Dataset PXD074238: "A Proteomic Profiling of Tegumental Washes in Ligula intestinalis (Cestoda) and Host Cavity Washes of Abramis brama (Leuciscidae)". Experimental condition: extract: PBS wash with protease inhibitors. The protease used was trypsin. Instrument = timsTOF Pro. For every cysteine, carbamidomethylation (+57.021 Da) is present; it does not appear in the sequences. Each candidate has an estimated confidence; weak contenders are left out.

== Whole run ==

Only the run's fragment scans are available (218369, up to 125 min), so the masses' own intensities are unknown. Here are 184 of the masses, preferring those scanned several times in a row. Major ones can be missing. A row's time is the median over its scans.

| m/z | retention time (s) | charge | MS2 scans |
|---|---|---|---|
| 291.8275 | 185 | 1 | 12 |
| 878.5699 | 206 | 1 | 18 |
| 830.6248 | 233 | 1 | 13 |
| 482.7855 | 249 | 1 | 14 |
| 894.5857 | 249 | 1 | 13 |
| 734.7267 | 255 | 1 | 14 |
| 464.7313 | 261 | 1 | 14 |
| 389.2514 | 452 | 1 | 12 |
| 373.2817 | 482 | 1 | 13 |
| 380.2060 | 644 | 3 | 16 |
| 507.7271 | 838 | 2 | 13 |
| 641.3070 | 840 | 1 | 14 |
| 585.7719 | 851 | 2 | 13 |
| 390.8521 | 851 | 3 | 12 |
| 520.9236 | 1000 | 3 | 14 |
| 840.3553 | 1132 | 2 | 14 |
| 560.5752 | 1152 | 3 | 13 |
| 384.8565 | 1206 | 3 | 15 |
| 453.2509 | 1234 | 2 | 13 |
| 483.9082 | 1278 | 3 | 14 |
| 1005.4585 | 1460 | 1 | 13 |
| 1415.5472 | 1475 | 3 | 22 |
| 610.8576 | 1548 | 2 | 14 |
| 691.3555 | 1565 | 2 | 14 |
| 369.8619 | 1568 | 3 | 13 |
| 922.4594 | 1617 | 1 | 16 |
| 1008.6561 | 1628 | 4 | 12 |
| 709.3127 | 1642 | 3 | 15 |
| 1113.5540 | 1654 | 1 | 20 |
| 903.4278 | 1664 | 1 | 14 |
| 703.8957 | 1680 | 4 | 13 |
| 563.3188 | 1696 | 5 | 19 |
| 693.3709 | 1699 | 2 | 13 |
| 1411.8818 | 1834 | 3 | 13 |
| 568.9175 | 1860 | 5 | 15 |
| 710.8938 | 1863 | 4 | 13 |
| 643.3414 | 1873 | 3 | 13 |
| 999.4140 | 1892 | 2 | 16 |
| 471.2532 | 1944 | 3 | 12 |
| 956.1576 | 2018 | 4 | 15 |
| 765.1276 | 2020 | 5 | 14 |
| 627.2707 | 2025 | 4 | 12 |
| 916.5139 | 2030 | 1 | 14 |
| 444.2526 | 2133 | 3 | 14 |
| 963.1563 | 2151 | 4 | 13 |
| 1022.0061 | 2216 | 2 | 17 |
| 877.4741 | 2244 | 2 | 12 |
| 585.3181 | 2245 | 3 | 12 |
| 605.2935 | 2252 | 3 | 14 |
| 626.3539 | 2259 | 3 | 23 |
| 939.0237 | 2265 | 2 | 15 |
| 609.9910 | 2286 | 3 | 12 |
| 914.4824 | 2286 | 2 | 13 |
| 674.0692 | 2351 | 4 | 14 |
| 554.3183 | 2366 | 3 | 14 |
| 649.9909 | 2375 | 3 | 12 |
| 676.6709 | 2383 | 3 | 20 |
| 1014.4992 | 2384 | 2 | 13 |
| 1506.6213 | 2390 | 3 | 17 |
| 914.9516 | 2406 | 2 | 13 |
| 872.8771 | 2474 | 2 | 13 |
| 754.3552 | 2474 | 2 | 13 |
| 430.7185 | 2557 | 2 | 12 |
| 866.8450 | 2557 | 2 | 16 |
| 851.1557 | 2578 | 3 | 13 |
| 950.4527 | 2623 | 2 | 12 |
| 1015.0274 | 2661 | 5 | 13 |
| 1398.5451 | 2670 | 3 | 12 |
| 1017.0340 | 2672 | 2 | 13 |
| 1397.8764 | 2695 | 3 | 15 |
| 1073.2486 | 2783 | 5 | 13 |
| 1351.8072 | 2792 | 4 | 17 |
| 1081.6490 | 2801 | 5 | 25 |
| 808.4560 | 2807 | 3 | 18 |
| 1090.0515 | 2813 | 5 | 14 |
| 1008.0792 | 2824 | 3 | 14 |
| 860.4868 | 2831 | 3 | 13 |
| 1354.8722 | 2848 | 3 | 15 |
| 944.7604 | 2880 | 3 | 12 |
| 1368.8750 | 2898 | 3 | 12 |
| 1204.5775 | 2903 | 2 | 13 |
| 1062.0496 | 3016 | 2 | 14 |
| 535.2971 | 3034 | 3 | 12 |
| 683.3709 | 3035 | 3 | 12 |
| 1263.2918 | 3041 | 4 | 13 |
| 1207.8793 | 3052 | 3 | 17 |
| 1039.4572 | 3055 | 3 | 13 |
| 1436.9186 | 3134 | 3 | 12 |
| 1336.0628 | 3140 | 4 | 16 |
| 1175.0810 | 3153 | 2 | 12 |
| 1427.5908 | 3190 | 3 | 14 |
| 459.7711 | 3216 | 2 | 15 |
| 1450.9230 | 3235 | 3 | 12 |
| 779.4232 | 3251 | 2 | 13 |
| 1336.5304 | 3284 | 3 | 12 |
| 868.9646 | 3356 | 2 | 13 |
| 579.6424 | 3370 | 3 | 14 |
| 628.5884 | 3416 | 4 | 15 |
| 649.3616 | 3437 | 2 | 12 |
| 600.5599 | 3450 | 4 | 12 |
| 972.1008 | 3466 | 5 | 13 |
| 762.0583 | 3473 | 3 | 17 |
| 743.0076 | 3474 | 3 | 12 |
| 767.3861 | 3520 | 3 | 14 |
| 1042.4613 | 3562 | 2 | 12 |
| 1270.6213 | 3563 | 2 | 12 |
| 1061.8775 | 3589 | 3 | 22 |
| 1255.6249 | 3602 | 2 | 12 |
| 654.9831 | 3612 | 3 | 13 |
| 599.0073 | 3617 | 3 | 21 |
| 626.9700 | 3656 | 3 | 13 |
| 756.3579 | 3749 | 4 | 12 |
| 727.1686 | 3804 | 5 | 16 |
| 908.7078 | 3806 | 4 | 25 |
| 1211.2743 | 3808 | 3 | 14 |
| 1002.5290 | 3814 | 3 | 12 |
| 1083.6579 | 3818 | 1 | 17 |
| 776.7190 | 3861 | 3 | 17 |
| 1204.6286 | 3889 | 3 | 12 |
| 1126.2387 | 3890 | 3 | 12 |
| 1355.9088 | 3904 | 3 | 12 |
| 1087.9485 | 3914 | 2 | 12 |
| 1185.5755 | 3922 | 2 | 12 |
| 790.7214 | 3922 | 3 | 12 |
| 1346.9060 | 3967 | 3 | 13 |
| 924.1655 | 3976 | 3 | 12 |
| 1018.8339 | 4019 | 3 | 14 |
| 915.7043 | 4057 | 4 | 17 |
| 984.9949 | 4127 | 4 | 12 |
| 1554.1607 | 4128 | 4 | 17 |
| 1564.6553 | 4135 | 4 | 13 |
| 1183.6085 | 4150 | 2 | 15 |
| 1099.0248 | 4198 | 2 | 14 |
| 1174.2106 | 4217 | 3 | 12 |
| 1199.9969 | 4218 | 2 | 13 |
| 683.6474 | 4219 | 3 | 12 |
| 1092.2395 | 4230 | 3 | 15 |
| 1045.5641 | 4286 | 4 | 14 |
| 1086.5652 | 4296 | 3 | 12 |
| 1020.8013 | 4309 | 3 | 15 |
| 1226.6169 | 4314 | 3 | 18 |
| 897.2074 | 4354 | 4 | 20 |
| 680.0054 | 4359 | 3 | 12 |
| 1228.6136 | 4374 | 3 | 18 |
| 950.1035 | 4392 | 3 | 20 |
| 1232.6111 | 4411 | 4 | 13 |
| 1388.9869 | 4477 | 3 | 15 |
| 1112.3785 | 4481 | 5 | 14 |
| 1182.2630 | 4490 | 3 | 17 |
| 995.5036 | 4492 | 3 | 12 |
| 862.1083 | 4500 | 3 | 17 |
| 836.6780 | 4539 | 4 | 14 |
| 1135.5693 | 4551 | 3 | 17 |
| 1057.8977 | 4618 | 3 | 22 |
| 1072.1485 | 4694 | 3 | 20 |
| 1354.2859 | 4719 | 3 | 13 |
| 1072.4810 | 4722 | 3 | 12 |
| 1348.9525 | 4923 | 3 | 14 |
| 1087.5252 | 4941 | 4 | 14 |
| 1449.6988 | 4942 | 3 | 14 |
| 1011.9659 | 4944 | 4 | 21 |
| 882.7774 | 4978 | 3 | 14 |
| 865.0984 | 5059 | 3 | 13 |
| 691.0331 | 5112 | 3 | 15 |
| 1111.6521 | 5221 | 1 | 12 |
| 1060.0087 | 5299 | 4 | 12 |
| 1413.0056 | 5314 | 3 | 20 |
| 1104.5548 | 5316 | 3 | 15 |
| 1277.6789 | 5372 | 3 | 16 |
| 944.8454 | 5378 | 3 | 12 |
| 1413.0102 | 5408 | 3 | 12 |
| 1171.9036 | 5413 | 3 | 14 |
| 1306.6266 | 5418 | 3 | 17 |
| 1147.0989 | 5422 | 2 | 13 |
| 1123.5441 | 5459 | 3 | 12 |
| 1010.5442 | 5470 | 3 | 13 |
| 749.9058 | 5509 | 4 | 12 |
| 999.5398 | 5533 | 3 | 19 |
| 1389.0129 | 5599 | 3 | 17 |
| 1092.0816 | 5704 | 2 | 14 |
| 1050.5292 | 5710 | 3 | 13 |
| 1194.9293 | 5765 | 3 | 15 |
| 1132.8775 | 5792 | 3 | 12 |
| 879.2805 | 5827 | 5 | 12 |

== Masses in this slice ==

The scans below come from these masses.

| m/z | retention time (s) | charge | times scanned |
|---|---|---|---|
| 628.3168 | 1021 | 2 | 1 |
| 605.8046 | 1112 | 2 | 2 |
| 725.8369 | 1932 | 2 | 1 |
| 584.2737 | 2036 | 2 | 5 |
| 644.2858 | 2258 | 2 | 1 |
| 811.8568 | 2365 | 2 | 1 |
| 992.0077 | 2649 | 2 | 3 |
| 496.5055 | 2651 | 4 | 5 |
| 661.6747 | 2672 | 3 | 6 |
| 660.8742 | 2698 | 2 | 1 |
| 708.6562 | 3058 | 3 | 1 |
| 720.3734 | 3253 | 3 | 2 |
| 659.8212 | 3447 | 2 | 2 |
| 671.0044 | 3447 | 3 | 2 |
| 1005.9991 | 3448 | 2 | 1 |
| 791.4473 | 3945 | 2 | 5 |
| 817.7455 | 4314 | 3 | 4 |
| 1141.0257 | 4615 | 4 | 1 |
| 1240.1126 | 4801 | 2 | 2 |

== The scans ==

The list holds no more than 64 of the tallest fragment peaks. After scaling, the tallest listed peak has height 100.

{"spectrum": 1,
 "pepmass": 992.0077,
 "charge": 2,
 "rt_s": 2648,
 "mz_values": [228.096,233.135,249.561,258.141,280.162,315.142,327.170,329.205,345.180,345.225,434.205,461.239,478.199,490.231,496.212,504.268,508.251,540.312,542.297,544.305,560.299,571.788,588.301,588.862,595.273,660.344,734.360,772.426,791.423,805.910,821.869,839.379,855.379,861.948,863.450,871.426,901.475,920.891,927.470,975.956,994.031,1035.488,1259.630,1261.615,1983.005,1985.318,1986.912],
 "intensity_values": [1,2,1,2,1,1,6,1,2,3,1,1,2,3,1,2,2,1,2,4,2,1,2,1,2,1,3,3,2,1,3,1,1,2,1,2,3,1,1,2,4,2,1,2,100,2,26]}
What each peak is: 345.23 is y3, 772.43 is y7, 901.48 is y8, 588.30 is y10^2, 861.95 is y15^2, 461.24 is b4, 560.30 is b5, 542.30 is b5-18, 927.47 is b8-18, 1983.01 is parent
Peptide: YPLSVFTHHELDAQVAR (90%)

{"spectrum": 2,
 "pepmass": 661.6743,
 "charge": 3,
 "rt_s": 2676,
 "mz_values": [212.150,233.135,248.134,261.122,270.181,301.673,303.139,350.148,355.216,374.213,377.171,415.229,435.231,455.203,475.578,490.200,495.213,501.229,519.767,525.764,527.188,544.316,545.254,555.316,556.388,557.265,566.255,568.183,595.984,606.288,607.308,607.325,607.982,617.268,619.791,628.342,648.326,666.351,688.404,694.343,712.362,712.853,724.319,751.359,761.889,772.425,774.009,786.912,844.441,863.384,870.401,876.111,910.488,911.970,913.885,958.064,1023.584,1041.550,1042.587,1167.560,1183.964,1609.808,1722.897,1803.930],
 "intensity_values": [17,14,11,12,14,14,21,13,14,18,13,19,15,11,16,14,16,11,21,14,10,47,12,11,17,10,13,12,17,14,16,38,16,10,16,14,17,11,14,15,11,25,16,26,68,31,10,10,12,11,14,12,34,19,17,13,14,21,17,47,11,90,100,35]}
What each peak is: 544.32 is y5, 772.43 is y7, 519.77 is y9^2, 712.36 is y12^2, 761.89 is y13^2, 1609.81 is y14, 1722.90 is y15, 910.49 is y16^2, 261.12 is b2, 374.21 is b3, 606.29 is b10^2
Peptide: YPLSVFTHHELDAQVAR (99%)

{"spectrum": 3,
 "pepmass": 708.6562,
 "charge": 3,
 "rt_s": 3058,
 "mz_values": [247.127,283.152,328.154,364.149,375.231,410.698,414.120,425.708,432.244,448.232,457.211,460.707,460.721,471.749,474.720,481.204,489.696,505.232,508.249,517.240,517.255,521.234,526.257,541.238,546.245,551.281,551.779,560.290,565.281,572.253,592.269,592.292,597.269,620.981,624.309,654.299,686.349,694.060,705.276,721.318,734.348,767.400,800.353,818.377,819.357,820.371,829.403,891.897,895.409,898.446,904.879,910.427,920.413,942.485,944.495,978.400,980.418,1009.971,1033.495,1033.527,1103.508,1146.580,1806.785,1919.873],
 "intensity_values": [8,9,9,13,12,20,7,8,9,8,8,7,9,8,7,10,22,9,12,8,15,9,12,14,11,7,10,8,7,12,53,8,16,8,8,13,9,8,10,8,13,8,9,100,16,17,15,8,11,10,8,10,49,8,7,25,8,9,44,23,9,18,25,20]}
What each peak is: 247.13 is y2, 375.23 is y3, 432.24 is y4, 592.27 is y5, 721.32 is y6, 818.38 is y7, 978.40 is y8, 489.70 is y8^2, 546.25 is y9^2, 1806.79 is y15, 1919.87 is y16, 920.41 is b8, 460.71 is b8^2, 1033.50 is b9, 517.26 is b9^2, 1146.58 is b10, 800.35 is y7-18, 508.25 is b9-18^2, 565.28 is b10-17^2, 572.25 is PECGK internal
Peptide: GFLTDRDDILCPECGKDI (99%)

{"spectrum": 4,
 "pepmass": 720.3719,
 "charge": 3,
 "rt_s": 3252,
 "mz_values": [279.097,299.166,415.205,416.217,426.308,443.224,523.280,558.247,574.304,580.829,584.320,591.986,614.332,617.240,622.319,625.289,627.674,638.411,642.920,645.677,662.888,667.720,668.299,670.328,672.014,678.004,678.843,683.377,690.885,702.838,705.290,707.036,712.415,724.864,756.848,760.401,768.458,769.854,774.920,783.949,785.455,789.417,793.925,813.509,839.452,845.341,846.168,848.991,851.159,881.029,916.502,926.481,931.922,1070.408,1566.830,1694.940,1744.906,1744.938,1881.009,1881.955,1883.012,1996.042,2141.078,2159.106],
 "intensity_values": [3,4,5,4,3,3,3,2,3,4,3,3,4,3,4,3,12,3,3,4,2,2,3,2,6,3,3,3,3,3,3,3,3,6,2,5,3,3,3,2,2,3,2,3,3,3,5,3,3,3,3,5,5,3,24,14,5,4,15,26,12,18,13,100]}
What each peak is: 415.21 is y3, 712.42 is y6, 1566.83 is y13, 1694.94 is y14, 1881.01 is y15, 627.67 is y15^3, 1996.04 is y16, 279.10 is b2, 1744.91 is b14, 1881.96 is b15, 774.92 is y13-18^2, 839.45 is y14-17^2, 705.29 is b5-17, 2159.11 is parent
Peptide: YN[Deamidated]WKENLNRDIALLHMK (50%)

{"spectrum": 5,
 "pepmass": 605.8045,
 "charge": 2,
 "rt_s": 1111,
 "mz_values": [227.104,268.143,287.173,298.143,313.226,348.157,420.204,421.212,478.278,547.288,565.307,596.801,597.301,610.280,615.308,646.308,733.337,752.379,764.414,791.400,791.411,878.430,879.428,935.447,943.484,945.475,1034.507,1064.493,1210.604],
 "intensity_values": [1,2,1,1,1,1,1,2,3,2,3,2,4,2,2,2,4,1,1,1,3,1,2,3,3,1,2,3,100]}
What each peak is: 420.20 is y4, 646.31 is y6, 733.34 is y7, 943.48 is y9, 268.14 is b2, 478.28 is b4, 565.31 is b5, 791.40 is b7, 878.43 is b8, 935.45 is b9, 1064.49 is b10, 596.80 is parent-18^2, 597.30 is parent-17^2, 1210.60 is parent
Peptide: [Gln->pyro-Glu]-QRPISPESGEK (99%)

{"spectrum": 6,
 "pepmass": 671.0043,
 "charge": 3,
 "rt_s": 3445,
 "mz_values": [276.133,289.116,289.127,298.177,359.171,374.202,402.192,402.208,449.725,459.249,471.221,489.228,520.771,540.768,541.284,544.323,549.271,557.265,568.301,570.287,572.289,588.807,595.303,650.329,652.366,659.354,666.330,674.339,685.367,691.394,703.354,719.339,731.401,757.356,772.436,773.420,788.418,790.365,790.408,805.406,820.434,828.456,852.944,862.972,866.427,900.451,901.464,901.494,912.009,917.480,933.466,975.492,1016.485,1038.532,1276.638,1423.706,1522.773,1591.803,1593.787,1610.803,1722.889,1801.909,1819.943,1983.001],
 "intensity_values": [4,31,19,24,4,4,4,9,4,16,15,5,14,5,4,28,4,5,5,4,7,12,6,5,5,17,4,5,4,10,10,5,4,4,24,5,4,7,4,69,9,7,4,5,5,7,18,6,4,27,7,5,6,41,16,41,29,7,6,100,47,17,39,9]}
Relative to scan 2, this peptide measures about 27.99 Da heavier. The peaks in common include scan 2's y5, y7 and y15. Shifted by that mass: that scan's b2 to 289.12, b3 to 402.21.
What each peak is: 544.32 is y5, 659.35 is y6, 772.44 is y7, 901.46 is y8, 1038.53 is y9, 1276.64 is y11, 1423.71 is y12, 1522.77 is y13, 805.41 is y14^2, 1722.89 is y15, 1819.94 is y16, 289.12 is b2, 402.21 is b3, 489.23 is b4, 703.35 is y12-18^2, 1591.80 is y14-18, 852.94 is y15-18^2, 1801.91 is y16-18, 471.22 is b4-18, 570.29 is b5-18, 374.20 is a3, 298.18 is PLS internal
Peptide: [Formyl]-YPLSVFTHHELDAQVAR (80%)

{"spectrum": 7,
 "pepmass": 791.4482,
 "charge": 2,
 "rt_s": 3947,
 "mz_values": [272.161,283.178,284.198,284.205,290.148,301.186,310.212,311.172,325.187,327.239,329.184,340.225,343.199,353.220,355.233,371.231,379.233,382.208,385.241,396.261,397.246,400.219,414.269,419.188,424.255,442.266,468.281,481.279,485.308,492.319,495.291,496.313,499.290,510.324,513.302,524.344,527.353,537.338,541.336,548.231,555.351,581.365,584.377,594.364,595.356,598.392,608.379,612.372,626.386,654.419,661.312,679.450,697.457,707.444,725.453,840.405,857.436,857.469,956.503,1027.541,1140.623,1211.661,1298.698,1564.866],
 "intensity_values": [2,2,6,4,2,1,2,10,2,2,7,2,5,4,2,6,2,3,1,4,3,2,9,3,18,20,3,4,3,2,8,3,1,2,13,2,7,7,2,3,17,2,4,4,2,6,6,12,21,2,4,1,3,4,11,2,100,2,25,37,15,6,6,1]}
What each peak is: 290.15 is y2, 956.50 is y8, 1027.54 is y9, 1140.62 is y10, 1211.66 is y11, 1298.70 is y12, 284.20 is b3, 371.23 is b4, 442.27 is b5, 555.35 is b6, 626.39 is b7, 353.22 is b4-18, 424.26 is b5-18, 537.34 is b6-18, 608.38 is b7-18, 414.27 is a5, 527.35 is a6, 598.39 is a7, 272.16 is ISA internal, 310.21 is PVL internal, 343.20 is SALA internal, 385.24 is LISA internal
Peptide: GLISALAAPVLE[Methyl]E[Methyl]DR (25%); else GLISALAAPVLE[Methyl]ED[Methyl]R (5%); else GLISALAAPVLEE[Methyl]D[Methyl]R (5%)
The fragments leave the site open.

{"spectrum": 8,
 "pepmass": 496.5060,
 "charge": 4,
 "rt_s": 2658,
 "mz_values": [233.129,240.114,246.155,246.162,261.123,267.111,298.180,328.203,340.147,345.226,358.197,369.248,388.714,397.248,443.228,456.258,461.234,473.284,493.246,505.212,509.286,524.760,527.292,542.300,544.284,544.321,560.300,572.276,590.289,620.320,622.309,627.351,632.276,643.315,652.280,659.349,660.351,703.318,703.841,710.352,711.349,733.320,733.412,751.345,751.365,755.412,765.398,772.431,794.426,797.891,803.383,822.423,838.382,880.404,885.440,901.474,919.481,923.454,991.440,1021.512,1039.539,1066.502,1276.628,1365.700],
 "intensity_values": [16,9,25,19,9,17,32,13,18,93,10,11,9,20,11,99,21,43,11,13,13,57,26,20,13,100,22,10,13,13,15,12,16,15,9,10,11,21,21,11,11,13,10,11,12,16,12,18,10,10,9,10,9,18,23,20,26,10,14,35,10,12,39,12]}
The same neutral mass as scan 1, at another charge and at about the same time. The peaks in common include scan 1's b4, b5, y3, y7 and y8.
What each peak is: 246.16 is y2, 345.23 is y3, 473.28 is y4, 544.32 is y5, 659.35 is y6, 772.43 is y7, 901.47 is y8, 1276.63 is y11, 261.12 is b2, 461.23 is b4, 560.30 is b5, 328.20 is y3-17, 456.26 is y4-17, 527.29 is y5-17, 755.41 is y7-17, 1021.51 is y9-17, 703.84 is y12-17^2, 443.23 is b4-18, 542.30 is b5-18, 711.35 is b12-18^2, 233.13 is a2, 267.11 is HE internal, 397.25 is PLSV internal, 505.21 is THHE internal
Peptide: YPLSVFTHHELDAQVAR (99%)

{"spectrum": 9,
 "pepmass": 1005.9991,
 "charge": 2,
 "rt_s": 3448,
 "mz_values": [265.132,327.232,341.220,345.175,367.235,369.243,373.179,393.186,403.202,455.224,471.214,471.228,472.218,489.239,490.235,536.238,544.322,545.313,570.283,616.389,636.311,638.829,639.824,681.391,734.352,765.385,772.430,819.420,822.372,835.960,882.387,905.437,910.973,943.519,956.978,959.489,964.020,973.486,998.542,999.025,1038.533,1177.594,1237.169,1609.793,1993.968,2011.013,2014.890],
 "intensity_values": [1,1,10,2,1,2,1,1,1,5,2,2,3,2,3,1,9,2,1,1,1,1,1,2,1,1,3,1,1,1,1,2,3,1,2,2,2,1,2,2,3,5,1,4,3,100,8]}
What each peak is: 544.32 is y5, 772.43 is y7, 1038.53 is y9, 638.83 is y11^2, 1609.79 is y14, 489.24 is b4, 973.49 is b8, 734.35 is b12^2, 471.23 is b4-18, 570.28 is b5-18, 2011.01 is parent
Peptide: [Formyl]-YPLSVFTHHELDAQVAR (35%)

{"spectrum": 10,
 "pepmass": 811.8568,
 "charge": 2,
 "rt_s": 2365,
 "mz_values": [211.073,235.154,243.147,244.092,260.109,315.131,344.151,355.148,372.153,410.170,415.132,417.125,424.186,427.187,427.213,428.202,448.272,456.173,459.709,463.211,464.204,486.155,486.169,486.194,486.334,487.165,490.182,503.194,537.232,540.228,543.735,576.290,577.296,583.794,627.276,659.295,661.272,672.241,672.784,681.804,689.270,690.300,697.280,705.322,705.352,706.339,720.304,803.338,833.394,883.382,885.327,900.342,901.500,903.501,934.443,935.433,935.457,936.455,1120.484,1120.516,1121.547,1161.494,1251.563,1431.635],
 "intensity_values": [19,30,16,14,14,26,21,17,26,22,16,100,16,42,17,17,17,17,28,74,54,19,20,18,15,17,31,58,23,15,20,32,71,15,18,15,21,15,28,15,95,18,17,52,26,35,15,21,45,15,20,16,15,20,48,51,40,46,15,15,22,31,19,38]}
What each peak is: 463.21 is y3, 576.29 is y4, 705.32 is y5, 833.39 is y6, 934.44 is y7, 1120.52 is y8, 1251.56 is y9, 690.30 is y10^2, 244.09 is b3, 372.15 is b4, 503.19 is b5, 689.27 is b6, 681.80 is y10-17^2, 486.17 is b5-17, 672.24 is b6-17, 661.27 is a6, 803.34 is parent-17^2, 315.13 is DAQ internal
Peptide: GDAQMWTQEIQCR (99%)

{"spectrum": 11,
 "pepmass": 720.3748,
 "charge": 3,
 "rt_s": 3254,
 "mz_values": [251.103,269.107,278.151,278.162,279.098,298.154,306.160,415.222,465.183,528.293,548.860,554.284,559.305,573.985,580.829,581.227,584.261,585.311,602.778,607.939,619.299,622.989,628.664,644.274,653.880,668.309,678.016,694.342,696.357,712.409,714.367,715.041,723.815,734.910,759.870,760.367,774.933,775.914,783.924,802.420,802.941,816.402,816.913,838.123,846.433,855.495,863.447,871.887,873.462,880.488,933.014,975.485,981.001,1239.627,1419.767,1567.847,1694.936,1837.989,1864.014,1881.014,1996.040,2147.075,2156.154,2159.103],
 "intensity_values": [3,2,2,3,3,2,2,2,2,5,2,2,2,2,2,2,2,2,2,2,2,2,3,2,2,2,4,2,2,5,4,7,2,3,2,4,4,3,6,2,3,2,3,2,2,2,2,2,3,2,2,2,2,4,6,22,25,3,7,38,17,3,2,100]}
What each peak is: 278.15 is y2, 528.29 is y4, 712.41 is y6, 783.92 is y13^2, 1694.94 is y14, 1881.01 is y15, 1996.04 is y16, 279.10 is b2, 465.18 is b3, 759.87 is b12^2, 816.40 is b13^2, 251.10 is a2, 714.37 is parent-18^3, 2159.10 is parent
Peptide: YN[Deamidated]WKENLNRDIALLHMK (95%)

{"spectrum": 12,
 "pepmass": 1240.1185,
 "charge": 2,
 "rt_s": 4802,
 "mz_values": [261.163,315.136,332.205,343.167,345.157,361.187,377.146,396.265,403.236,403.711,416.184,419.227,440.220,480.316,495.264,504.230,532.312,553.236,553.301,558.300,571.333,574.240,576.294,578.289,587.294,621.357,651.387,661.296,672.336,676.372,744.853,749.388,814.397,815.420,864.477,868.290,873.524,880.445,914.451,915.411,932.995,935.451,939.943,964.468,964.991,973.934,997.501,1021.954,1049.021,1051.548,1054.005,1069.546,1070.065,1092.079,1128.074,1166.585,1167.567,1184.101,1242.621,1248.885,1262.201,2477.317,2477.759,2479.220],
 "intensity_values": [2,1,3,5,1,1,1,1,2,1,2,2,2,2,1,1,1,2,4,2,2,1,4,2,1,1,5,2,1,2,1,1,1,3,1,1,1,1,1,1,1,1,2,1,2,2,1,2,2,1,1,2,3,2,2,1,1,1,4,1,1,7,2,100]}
What each peak is: 651.39 is y5, 880.45 is y7, 935.45 is y16^2, 343.17 is b3, 440.22 is b4, 553.30 is b5, 814.40 is b8, 749.39 is y6-17, 964.47 is y8-17, 2479.22 is parent
Peptide: [Formyl]-SINPLGGFVHYGEVTNDFLMLK (25%); else [Formyl]-SINPLGGFVHYGEVTNDFIMLK (10%)
I/L variants: identical fragment masses.

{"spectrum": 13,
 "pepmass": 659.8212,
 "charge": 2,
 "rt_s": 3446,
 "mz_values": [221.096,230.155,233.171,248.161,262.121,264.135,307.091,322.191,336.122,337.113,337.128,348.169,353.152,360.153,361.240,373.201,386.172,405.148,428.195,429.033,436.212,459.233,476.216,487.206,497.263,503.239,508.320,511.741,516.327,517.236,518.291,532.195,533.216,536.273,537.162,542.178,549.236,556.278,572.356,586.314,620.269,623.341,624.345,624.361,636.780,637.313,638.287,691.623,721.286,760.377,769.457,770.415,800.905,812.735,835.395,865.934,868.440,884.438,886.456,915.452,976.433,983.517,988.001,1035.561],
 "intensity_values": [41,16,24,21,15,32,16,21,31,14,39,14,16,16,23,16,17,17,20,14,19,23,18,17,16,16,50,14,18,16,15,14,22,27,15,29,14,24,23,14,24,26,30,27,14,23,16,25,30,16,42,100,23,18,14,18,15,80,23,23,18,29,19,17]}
What each peak is: 248.16 is y2, 361.24 is y3, 508.32 is y4, 623.34 is y5, 770.42 is y6, 884.44 is y7, 983.52 is y8, 221.10 is b2, 336.12 is b3, 549.24 is b5, 532.20 is b5-17, 476.22 is DVNF internal
Peptide: GYDVNFDFLTK (99%)

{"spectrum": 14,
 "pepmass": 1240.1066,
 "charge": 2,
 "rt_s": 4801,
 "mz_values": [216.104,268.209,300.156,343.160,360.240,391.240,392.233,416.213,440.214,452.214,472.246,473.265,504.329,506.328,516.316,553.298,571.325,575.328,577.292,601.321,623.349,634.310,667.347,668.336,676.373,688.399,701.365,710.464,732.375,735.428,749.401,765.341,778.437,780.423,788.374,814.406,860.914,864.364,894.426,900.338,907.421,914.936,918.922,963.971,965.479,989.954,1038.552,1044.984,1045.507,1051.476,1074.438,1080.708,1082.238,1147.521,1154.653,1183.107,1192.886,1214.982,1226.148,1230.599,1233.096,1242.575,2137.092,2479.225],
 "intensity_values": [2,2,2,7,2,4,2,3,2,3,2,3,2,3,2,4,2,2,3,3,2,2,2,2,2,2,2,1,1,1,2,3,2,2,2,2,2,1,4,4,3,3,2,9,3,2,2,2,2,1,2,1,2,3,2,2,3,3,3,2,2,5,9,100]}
What each peak is: 391.24 is y3, 504.33 is y4, 963.97 is y17^2, 2137.09 is y19, 343.16 is b3, 440.21 is b4, 553.30 is b5, 667.35 is b7, 814.41 is b8, 914.94 is b17^2, 749.40 is y6-17
Peptide: [Formyl]-SINPLGGFVHYGEVTNDFLMLK (25%); else [Formyl]-SINPLGGFVHYGEVTNDFIMLK (10%)
I/L variants: identical fragment masses.

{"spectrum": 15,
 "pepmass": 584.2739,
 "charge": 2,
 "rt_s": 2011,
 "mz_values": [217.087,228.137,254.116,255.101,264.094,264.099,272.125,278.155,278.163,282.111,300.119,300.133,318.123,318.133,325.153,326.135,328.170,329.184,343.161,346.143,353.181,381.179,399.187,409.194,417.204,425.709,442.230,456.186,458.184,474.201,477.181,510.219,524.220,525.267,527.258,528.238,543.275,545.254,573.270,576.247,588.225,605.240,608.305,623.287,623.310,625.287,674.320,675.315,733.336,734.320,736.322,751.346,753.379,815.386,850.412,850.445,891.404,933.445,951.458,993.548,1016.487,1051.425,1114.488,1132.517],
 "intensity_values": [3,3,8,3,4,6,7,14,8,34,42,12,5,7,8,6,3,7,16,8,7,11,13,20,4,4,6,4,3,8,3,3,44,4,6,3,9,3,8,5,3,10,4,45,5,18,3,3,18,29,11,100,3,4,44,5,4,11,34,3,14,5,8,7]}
What each peak is: 278.16 is y2, 409.19 is y3, 524.22 is y4, 623.29 is y5, 751.35 is y6, 850.41 is y7, 425.71 is y7^2, 951.46 is y8, 318.13 is b3, 417.20 is b4, 545.25 is b5, 733.34 is y6-18, 734.32 is y6-17, 933.45 is y8-18, 300.12 is b3-18, 399.19 is b4-18, 528.24 is b5-17, 343.16 is QVD internal, 346.14 is VDM internal, 442.23 is VQVD internal, 474.20 is QVDM internal, 477.18 is VDMM internal
Peptide: DTTVQVDMMK (99%)

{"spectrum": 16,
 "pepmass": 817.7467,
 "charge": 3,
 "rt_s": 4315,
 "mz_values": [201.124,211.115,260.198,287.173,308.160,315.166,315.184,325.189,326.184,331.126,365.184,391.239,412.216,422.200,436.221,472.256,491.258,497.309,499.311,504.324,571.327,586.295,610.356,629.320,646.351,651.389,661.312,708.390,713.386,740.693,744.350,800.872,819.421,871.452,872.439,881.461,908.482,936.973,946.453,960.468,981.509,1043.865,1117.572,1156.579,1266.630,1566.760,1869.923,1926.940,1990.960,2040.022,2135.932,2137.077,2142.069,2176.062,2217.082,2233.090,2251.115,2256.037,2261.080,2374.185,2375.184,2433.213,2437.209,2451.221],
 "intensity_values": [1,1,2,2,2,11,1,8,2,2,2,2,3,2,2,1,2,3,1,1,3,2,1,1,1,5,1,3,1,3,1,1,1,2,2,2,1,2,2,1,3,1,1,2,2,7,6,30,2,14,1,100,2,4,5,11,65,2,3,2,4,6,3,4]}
What each peak is: 260.20 is y2, 391.24 is y3, 504.32 is y4, 651.39 is y5, 981.51 is y8, 491.26 is y8^2, 1266.63 is y11, 1566.76 is y13, 1869.92 is y16, 1926.94 is y17, 2040.02 is y18, 2137.08 is y19, 2251.12 is y20, 201.12 is b2, 315.17 is b3, 412.22 is b4, 2233.09 is y20-18, 287.17 is a3, 2451.22 is parent, 325.19 is INP internal, 331.13 is TND internal, 472.26 is PLGGF internal, 571.33 is PLGGFV internal
Peptide: SINPLGGFVHYGEVTNDFLMLK (60%); else SINPLGGFVHYGEVTNDFIMLK (40%)
I/L variants: identical fragment masses.

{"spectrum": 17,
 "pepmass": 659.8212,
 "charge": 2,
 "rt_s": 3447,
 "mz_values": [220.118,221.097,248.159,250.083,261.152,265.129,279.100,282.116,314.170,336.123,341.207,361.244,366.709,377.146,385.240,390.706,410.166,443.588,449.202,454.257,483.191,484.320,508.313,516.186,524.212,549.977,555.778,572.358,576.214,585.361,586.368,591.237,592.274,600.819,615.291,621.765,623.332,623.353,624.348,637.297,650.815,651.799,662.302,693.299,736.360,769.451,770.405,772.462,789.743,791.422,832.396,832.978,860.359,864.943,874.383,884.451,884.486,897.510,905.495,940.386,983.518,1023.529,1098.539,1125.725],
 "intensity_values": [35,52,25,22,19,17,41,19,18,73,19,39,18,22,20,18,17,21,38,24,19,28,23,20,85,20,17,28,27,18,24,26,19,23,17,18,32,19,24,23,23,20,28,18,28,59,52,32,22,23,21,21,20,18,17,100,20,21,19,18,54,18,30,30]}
The same precursor as scan 13 and at about the same time. Recurring here: that scan's b3, y2, y3, y4, y5, y6, y7 and y8.
What each peak is: 248.16 is y2, 361.24 is y3, 508.31 is y4, 623.33 is y5, 770.41 is y6, 884.45 is y7, 983.52 is y8, 1098.54 is y9, 336.12 is b3, 940.39 is b8-18, 650.82 is parent-18^2, 377.15 is NFD internal, 524.21 is NFDF internal
Peptide: GYDVNFDFLTK (99%)

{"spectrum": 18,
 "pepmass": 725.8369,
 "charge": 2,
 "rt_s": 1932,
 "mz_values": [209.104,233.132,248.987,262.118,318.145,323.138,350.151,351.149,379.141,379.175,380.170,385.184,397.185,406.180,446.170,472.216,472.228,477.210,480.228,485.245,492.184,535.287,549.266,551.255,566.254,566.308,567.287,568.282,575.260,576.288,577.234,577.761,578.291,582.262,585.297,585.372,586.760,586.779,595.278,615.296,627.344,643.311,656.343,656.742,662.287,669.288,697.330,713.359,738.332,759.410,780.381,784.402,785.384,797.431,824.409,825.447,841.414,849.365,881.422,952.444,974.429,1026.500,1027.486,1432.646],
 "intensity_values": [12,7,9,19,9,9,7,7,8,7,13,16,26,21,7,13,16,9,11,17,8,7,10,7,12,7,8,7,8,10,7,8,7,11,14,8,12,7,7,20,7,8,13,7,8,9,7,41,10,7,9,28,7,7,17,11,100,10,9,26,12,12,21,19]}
What each peak is: 385.18 is y3, 472.22 is y4, 585.30 is y5, 656.34 is y6, 713.36 is y7, 784.40 is y8, 841.41 is y9, 485.25 is y10^2, 1026.50 is y11, 595.28 is y12^2, 697.33 is y14^2, 262.12 is b3, 738.33 is b8, 567.29 is y5-18, 568.28 is y5-17, 952.44 is y10-17, 586.78 is y12-17^2, 849.37 is b10-17
Peptide: GFGYGQGAGALSHTQ (99%)

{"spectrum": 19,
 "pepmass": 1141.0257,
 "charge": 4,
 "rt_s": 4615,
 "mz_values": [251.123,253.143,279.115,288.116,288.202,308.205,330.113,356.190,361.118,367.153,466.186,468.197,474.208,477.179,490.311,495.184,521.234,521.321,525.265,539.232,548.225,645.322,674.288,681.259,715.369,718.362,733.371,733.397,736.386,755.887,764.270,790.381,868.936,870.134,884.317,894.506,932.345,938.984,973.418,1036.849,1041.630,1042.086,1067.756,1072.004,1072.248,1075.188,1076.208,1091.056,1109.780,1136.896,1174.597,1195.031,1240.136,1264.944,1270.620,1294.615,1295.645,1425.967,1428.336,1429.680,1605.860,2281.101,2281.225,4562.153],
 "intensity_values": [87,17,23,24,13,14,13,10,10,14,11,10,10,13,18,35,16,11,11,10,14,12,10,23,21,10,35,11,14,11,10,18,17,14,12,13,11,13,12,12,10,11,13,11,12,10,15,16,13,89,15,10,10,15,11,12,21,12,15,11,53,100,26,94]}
What each peak is: 894.51 is y7, 1605.86 is y13, 1240.14 is y20^2, 1036.85 is y25^3, 1270.62 is y30^3, 1428.34 is y35^3, 279.12 is b2, 495.18 is b4, 681.26 is b6, 1295.65 is y21-17^2, 477.18 is b4-18, 548.23 is b5-18, 251.12 is a2, 288.12 is SEA internal, 361.12 is ACE internal
Peptide: MFSEADACELWIDEKEQWLNSMEIPEKLEDLEVIQHR (60%)

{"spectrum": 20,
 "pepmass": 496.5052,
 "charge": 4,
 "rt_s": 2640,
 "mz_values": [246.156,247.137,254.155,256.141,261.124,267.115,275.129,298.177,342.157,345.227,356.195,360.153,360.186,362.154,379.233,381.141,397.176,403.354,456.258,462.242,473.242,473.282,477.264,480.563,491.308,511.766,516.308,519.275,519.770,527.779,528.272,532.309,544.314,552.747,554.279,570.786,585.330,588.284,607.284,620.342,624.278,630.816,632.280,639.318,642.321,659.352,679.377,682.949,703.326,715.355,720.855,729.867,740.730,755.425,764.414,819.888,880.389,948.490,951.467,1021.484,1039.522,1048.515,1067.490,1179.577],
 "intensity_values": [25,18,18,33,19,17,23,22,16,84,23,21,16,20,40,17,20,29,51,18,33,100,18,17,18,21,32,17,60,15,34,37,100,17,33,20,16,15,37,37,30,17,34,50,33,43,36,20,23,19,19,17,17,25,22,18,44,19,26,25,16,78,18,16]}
Same precursor as scan 8 and at about the same time. Shared peaks include scan 8's b2, y2, y3, y4, y5 and y6.
What each peak is: 246.16 is y2, 345.23 is y3, 473.28 is y4, 544.31 is y5, 659.35 is y6, 519.77 is y9^2, 261.12 is b2, 473.24 is b8^2, 480.56 is b12^3, 819.89 is b14^2, 456.26 is y4-17, 642.32 is y6-17, 356.20 is b3-18, 298.18 is PLS internal
Peptide: YPLSVFTHHELDAQVAR (90%)

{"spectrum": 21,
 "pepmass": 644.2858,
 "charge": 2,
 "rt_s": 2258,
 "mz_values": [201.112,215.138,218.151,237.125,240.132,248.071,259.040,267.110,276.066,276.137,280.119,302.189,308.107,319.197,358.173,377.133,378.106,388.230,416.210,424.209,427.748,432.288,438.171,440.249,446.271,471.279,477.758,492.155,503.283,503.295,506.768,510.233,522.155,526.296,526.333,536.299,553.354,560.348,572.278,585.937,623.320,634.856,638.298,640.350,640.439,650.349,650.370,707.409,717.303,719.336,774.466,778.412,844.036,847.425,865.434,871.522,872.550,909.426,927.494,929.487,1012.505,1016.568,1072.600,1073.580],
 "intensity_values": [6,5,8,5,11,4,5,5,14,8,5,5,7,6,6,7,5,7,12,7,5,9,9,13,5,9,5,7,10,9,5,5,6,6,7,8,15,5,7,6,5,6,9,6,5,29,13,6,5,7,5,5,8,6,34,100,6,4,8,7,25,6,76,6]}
What each peak is: 503.28 is y5, 650.35 is y6, 778.41 is y7, 865.43 is y8, 1012.51 is y9, 506.77 is y9^2, 276.07 is b2, 847.43 is y8-18, 492.16 is b4-18, 248.07 is a2, 510.23 is FSQF internal
Peptide: DCFSQFGAVEK (99%)

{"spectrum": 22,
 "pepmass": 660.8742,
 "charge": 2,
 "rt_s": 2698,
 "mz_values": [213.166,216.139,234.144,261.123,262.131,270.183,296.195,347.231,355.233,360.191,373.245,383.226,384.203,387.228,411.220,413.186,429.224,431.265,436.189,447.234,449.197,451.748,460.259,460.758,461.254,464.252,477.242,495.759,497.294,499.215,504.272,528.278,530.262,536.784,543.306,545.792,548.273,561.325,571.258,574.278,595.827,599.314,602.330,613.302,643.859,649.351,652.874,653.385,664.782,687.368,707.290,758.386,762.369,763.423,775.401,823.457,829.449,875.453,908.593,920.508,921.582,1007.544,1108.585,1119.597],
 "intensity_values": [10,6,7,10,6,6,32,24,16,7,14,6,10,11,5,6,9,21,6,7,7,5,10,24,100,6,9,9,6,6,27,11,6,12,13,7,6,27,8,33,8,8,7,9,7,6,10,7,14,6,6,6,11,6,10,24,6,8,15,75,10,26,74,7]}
What each peak is: 234.14 is y2, 347.23 is y3, 561.33 is y5, 823.46 is y7, 920.51 is y8, 460.76 is y8^2, 1007.54 is y9, 504.27 is y9^2, 1108.59 is y10, 216.14 is y2-18, 543.31 is y5-18, 451.75 is y8-18^2, 495.76 is y9-17^2, 545.79 is y10-18^2, 595.83 is y11-17^2, 296.20 is b3-18, 383.23 is b4-18, 261.12 is PY internal, 360.19 is PYV internal, 687.37 is PYVVDL internal
Peptide: IVTSPYVVDLSK (99%)

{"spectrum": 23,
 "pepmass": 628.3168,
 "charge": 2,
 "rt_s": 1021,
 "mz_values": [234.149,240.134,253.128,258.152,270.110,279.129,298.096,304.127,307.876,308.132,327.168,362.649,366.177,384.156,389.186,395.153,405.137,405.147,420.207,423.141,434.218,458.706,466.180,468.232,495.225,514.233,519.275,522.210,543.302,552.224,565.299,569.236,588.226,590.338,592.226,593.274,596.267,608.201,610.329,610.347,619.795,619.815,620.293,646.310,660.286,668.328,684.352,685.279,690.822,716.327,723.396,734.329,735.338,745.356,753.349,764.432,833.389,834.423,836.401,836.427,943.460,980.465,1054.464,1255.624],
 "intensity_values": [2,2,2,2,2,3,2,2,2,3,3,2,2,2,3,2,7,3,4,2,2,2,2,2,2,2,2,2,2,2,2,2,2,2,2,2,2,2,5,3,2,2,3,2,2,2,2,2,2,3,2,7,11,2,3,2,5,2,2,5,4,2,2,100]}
What each peak is: 420.21 is y4, 646.31 is y6, 943.46 is y9, 610.33 is b5, 836.43 is b7, 980.47 is b9, 619.80 is parent-17^2, 1255.62 is parent
Peptide: [Formyl]-QRPISPESGEK (25%)

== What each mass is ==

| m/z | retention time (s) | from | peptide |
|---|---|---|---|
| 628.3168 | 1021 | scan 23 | [Formyl]-QRPISPESGEK (only a guess) |
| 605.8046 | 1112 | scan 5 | [Gln->pyro-Glu]-QRPISPESGEK |
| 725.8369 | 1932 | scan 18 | GFGYGQGAGALSHTQ |
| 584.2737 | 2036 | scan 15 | DTTVQVDMMK |
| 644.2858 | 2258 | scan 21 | DCFSQFGAVEK |
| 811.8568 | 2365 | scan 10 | GDAQMWTQEIQCR |
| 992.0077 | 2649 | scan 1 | YPLSVFTHHELDAQVAR |
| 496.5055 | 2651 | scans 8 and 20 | YPLSVFTHHELDAQVAR |
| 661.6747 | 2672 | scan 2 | YPLSVFTHHELDAQVAR |
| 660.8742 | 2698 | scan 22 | IVTSPYVVDLSK |
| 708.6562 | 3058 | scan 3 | GFLTDRDDILCPECGKDI |
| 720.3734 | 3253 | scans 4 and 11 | YN[Deamidated]WKENLNRDIALLHMK |
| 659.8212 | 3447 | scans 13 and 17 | GYDVNFDFLTK |
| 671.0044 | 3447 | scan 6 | [Formyl]-YPLSVFTHHELDAQVAR (uncertain) |
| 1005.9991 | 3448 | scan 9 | [Formyl]-YPLSVFTHHELDAQVAR (only a guess) |
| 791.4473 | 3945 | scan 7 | GLISALAAPVLE[Methyl]E[Methyl]DR (only a guess) |
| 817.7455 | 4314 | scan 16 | SINPLGGFVHYGEVTNDFLMLK (I or L uncertain) |
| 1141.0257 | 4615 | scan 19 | MFSEADACELWIDEKEQWLNSMEIPEKLEDLEVIQHR (uncertain) |
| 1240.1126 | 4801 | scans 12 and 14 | [Formyl]-SINPLGGFVHYGEVTNDFLMLK (only a guess) |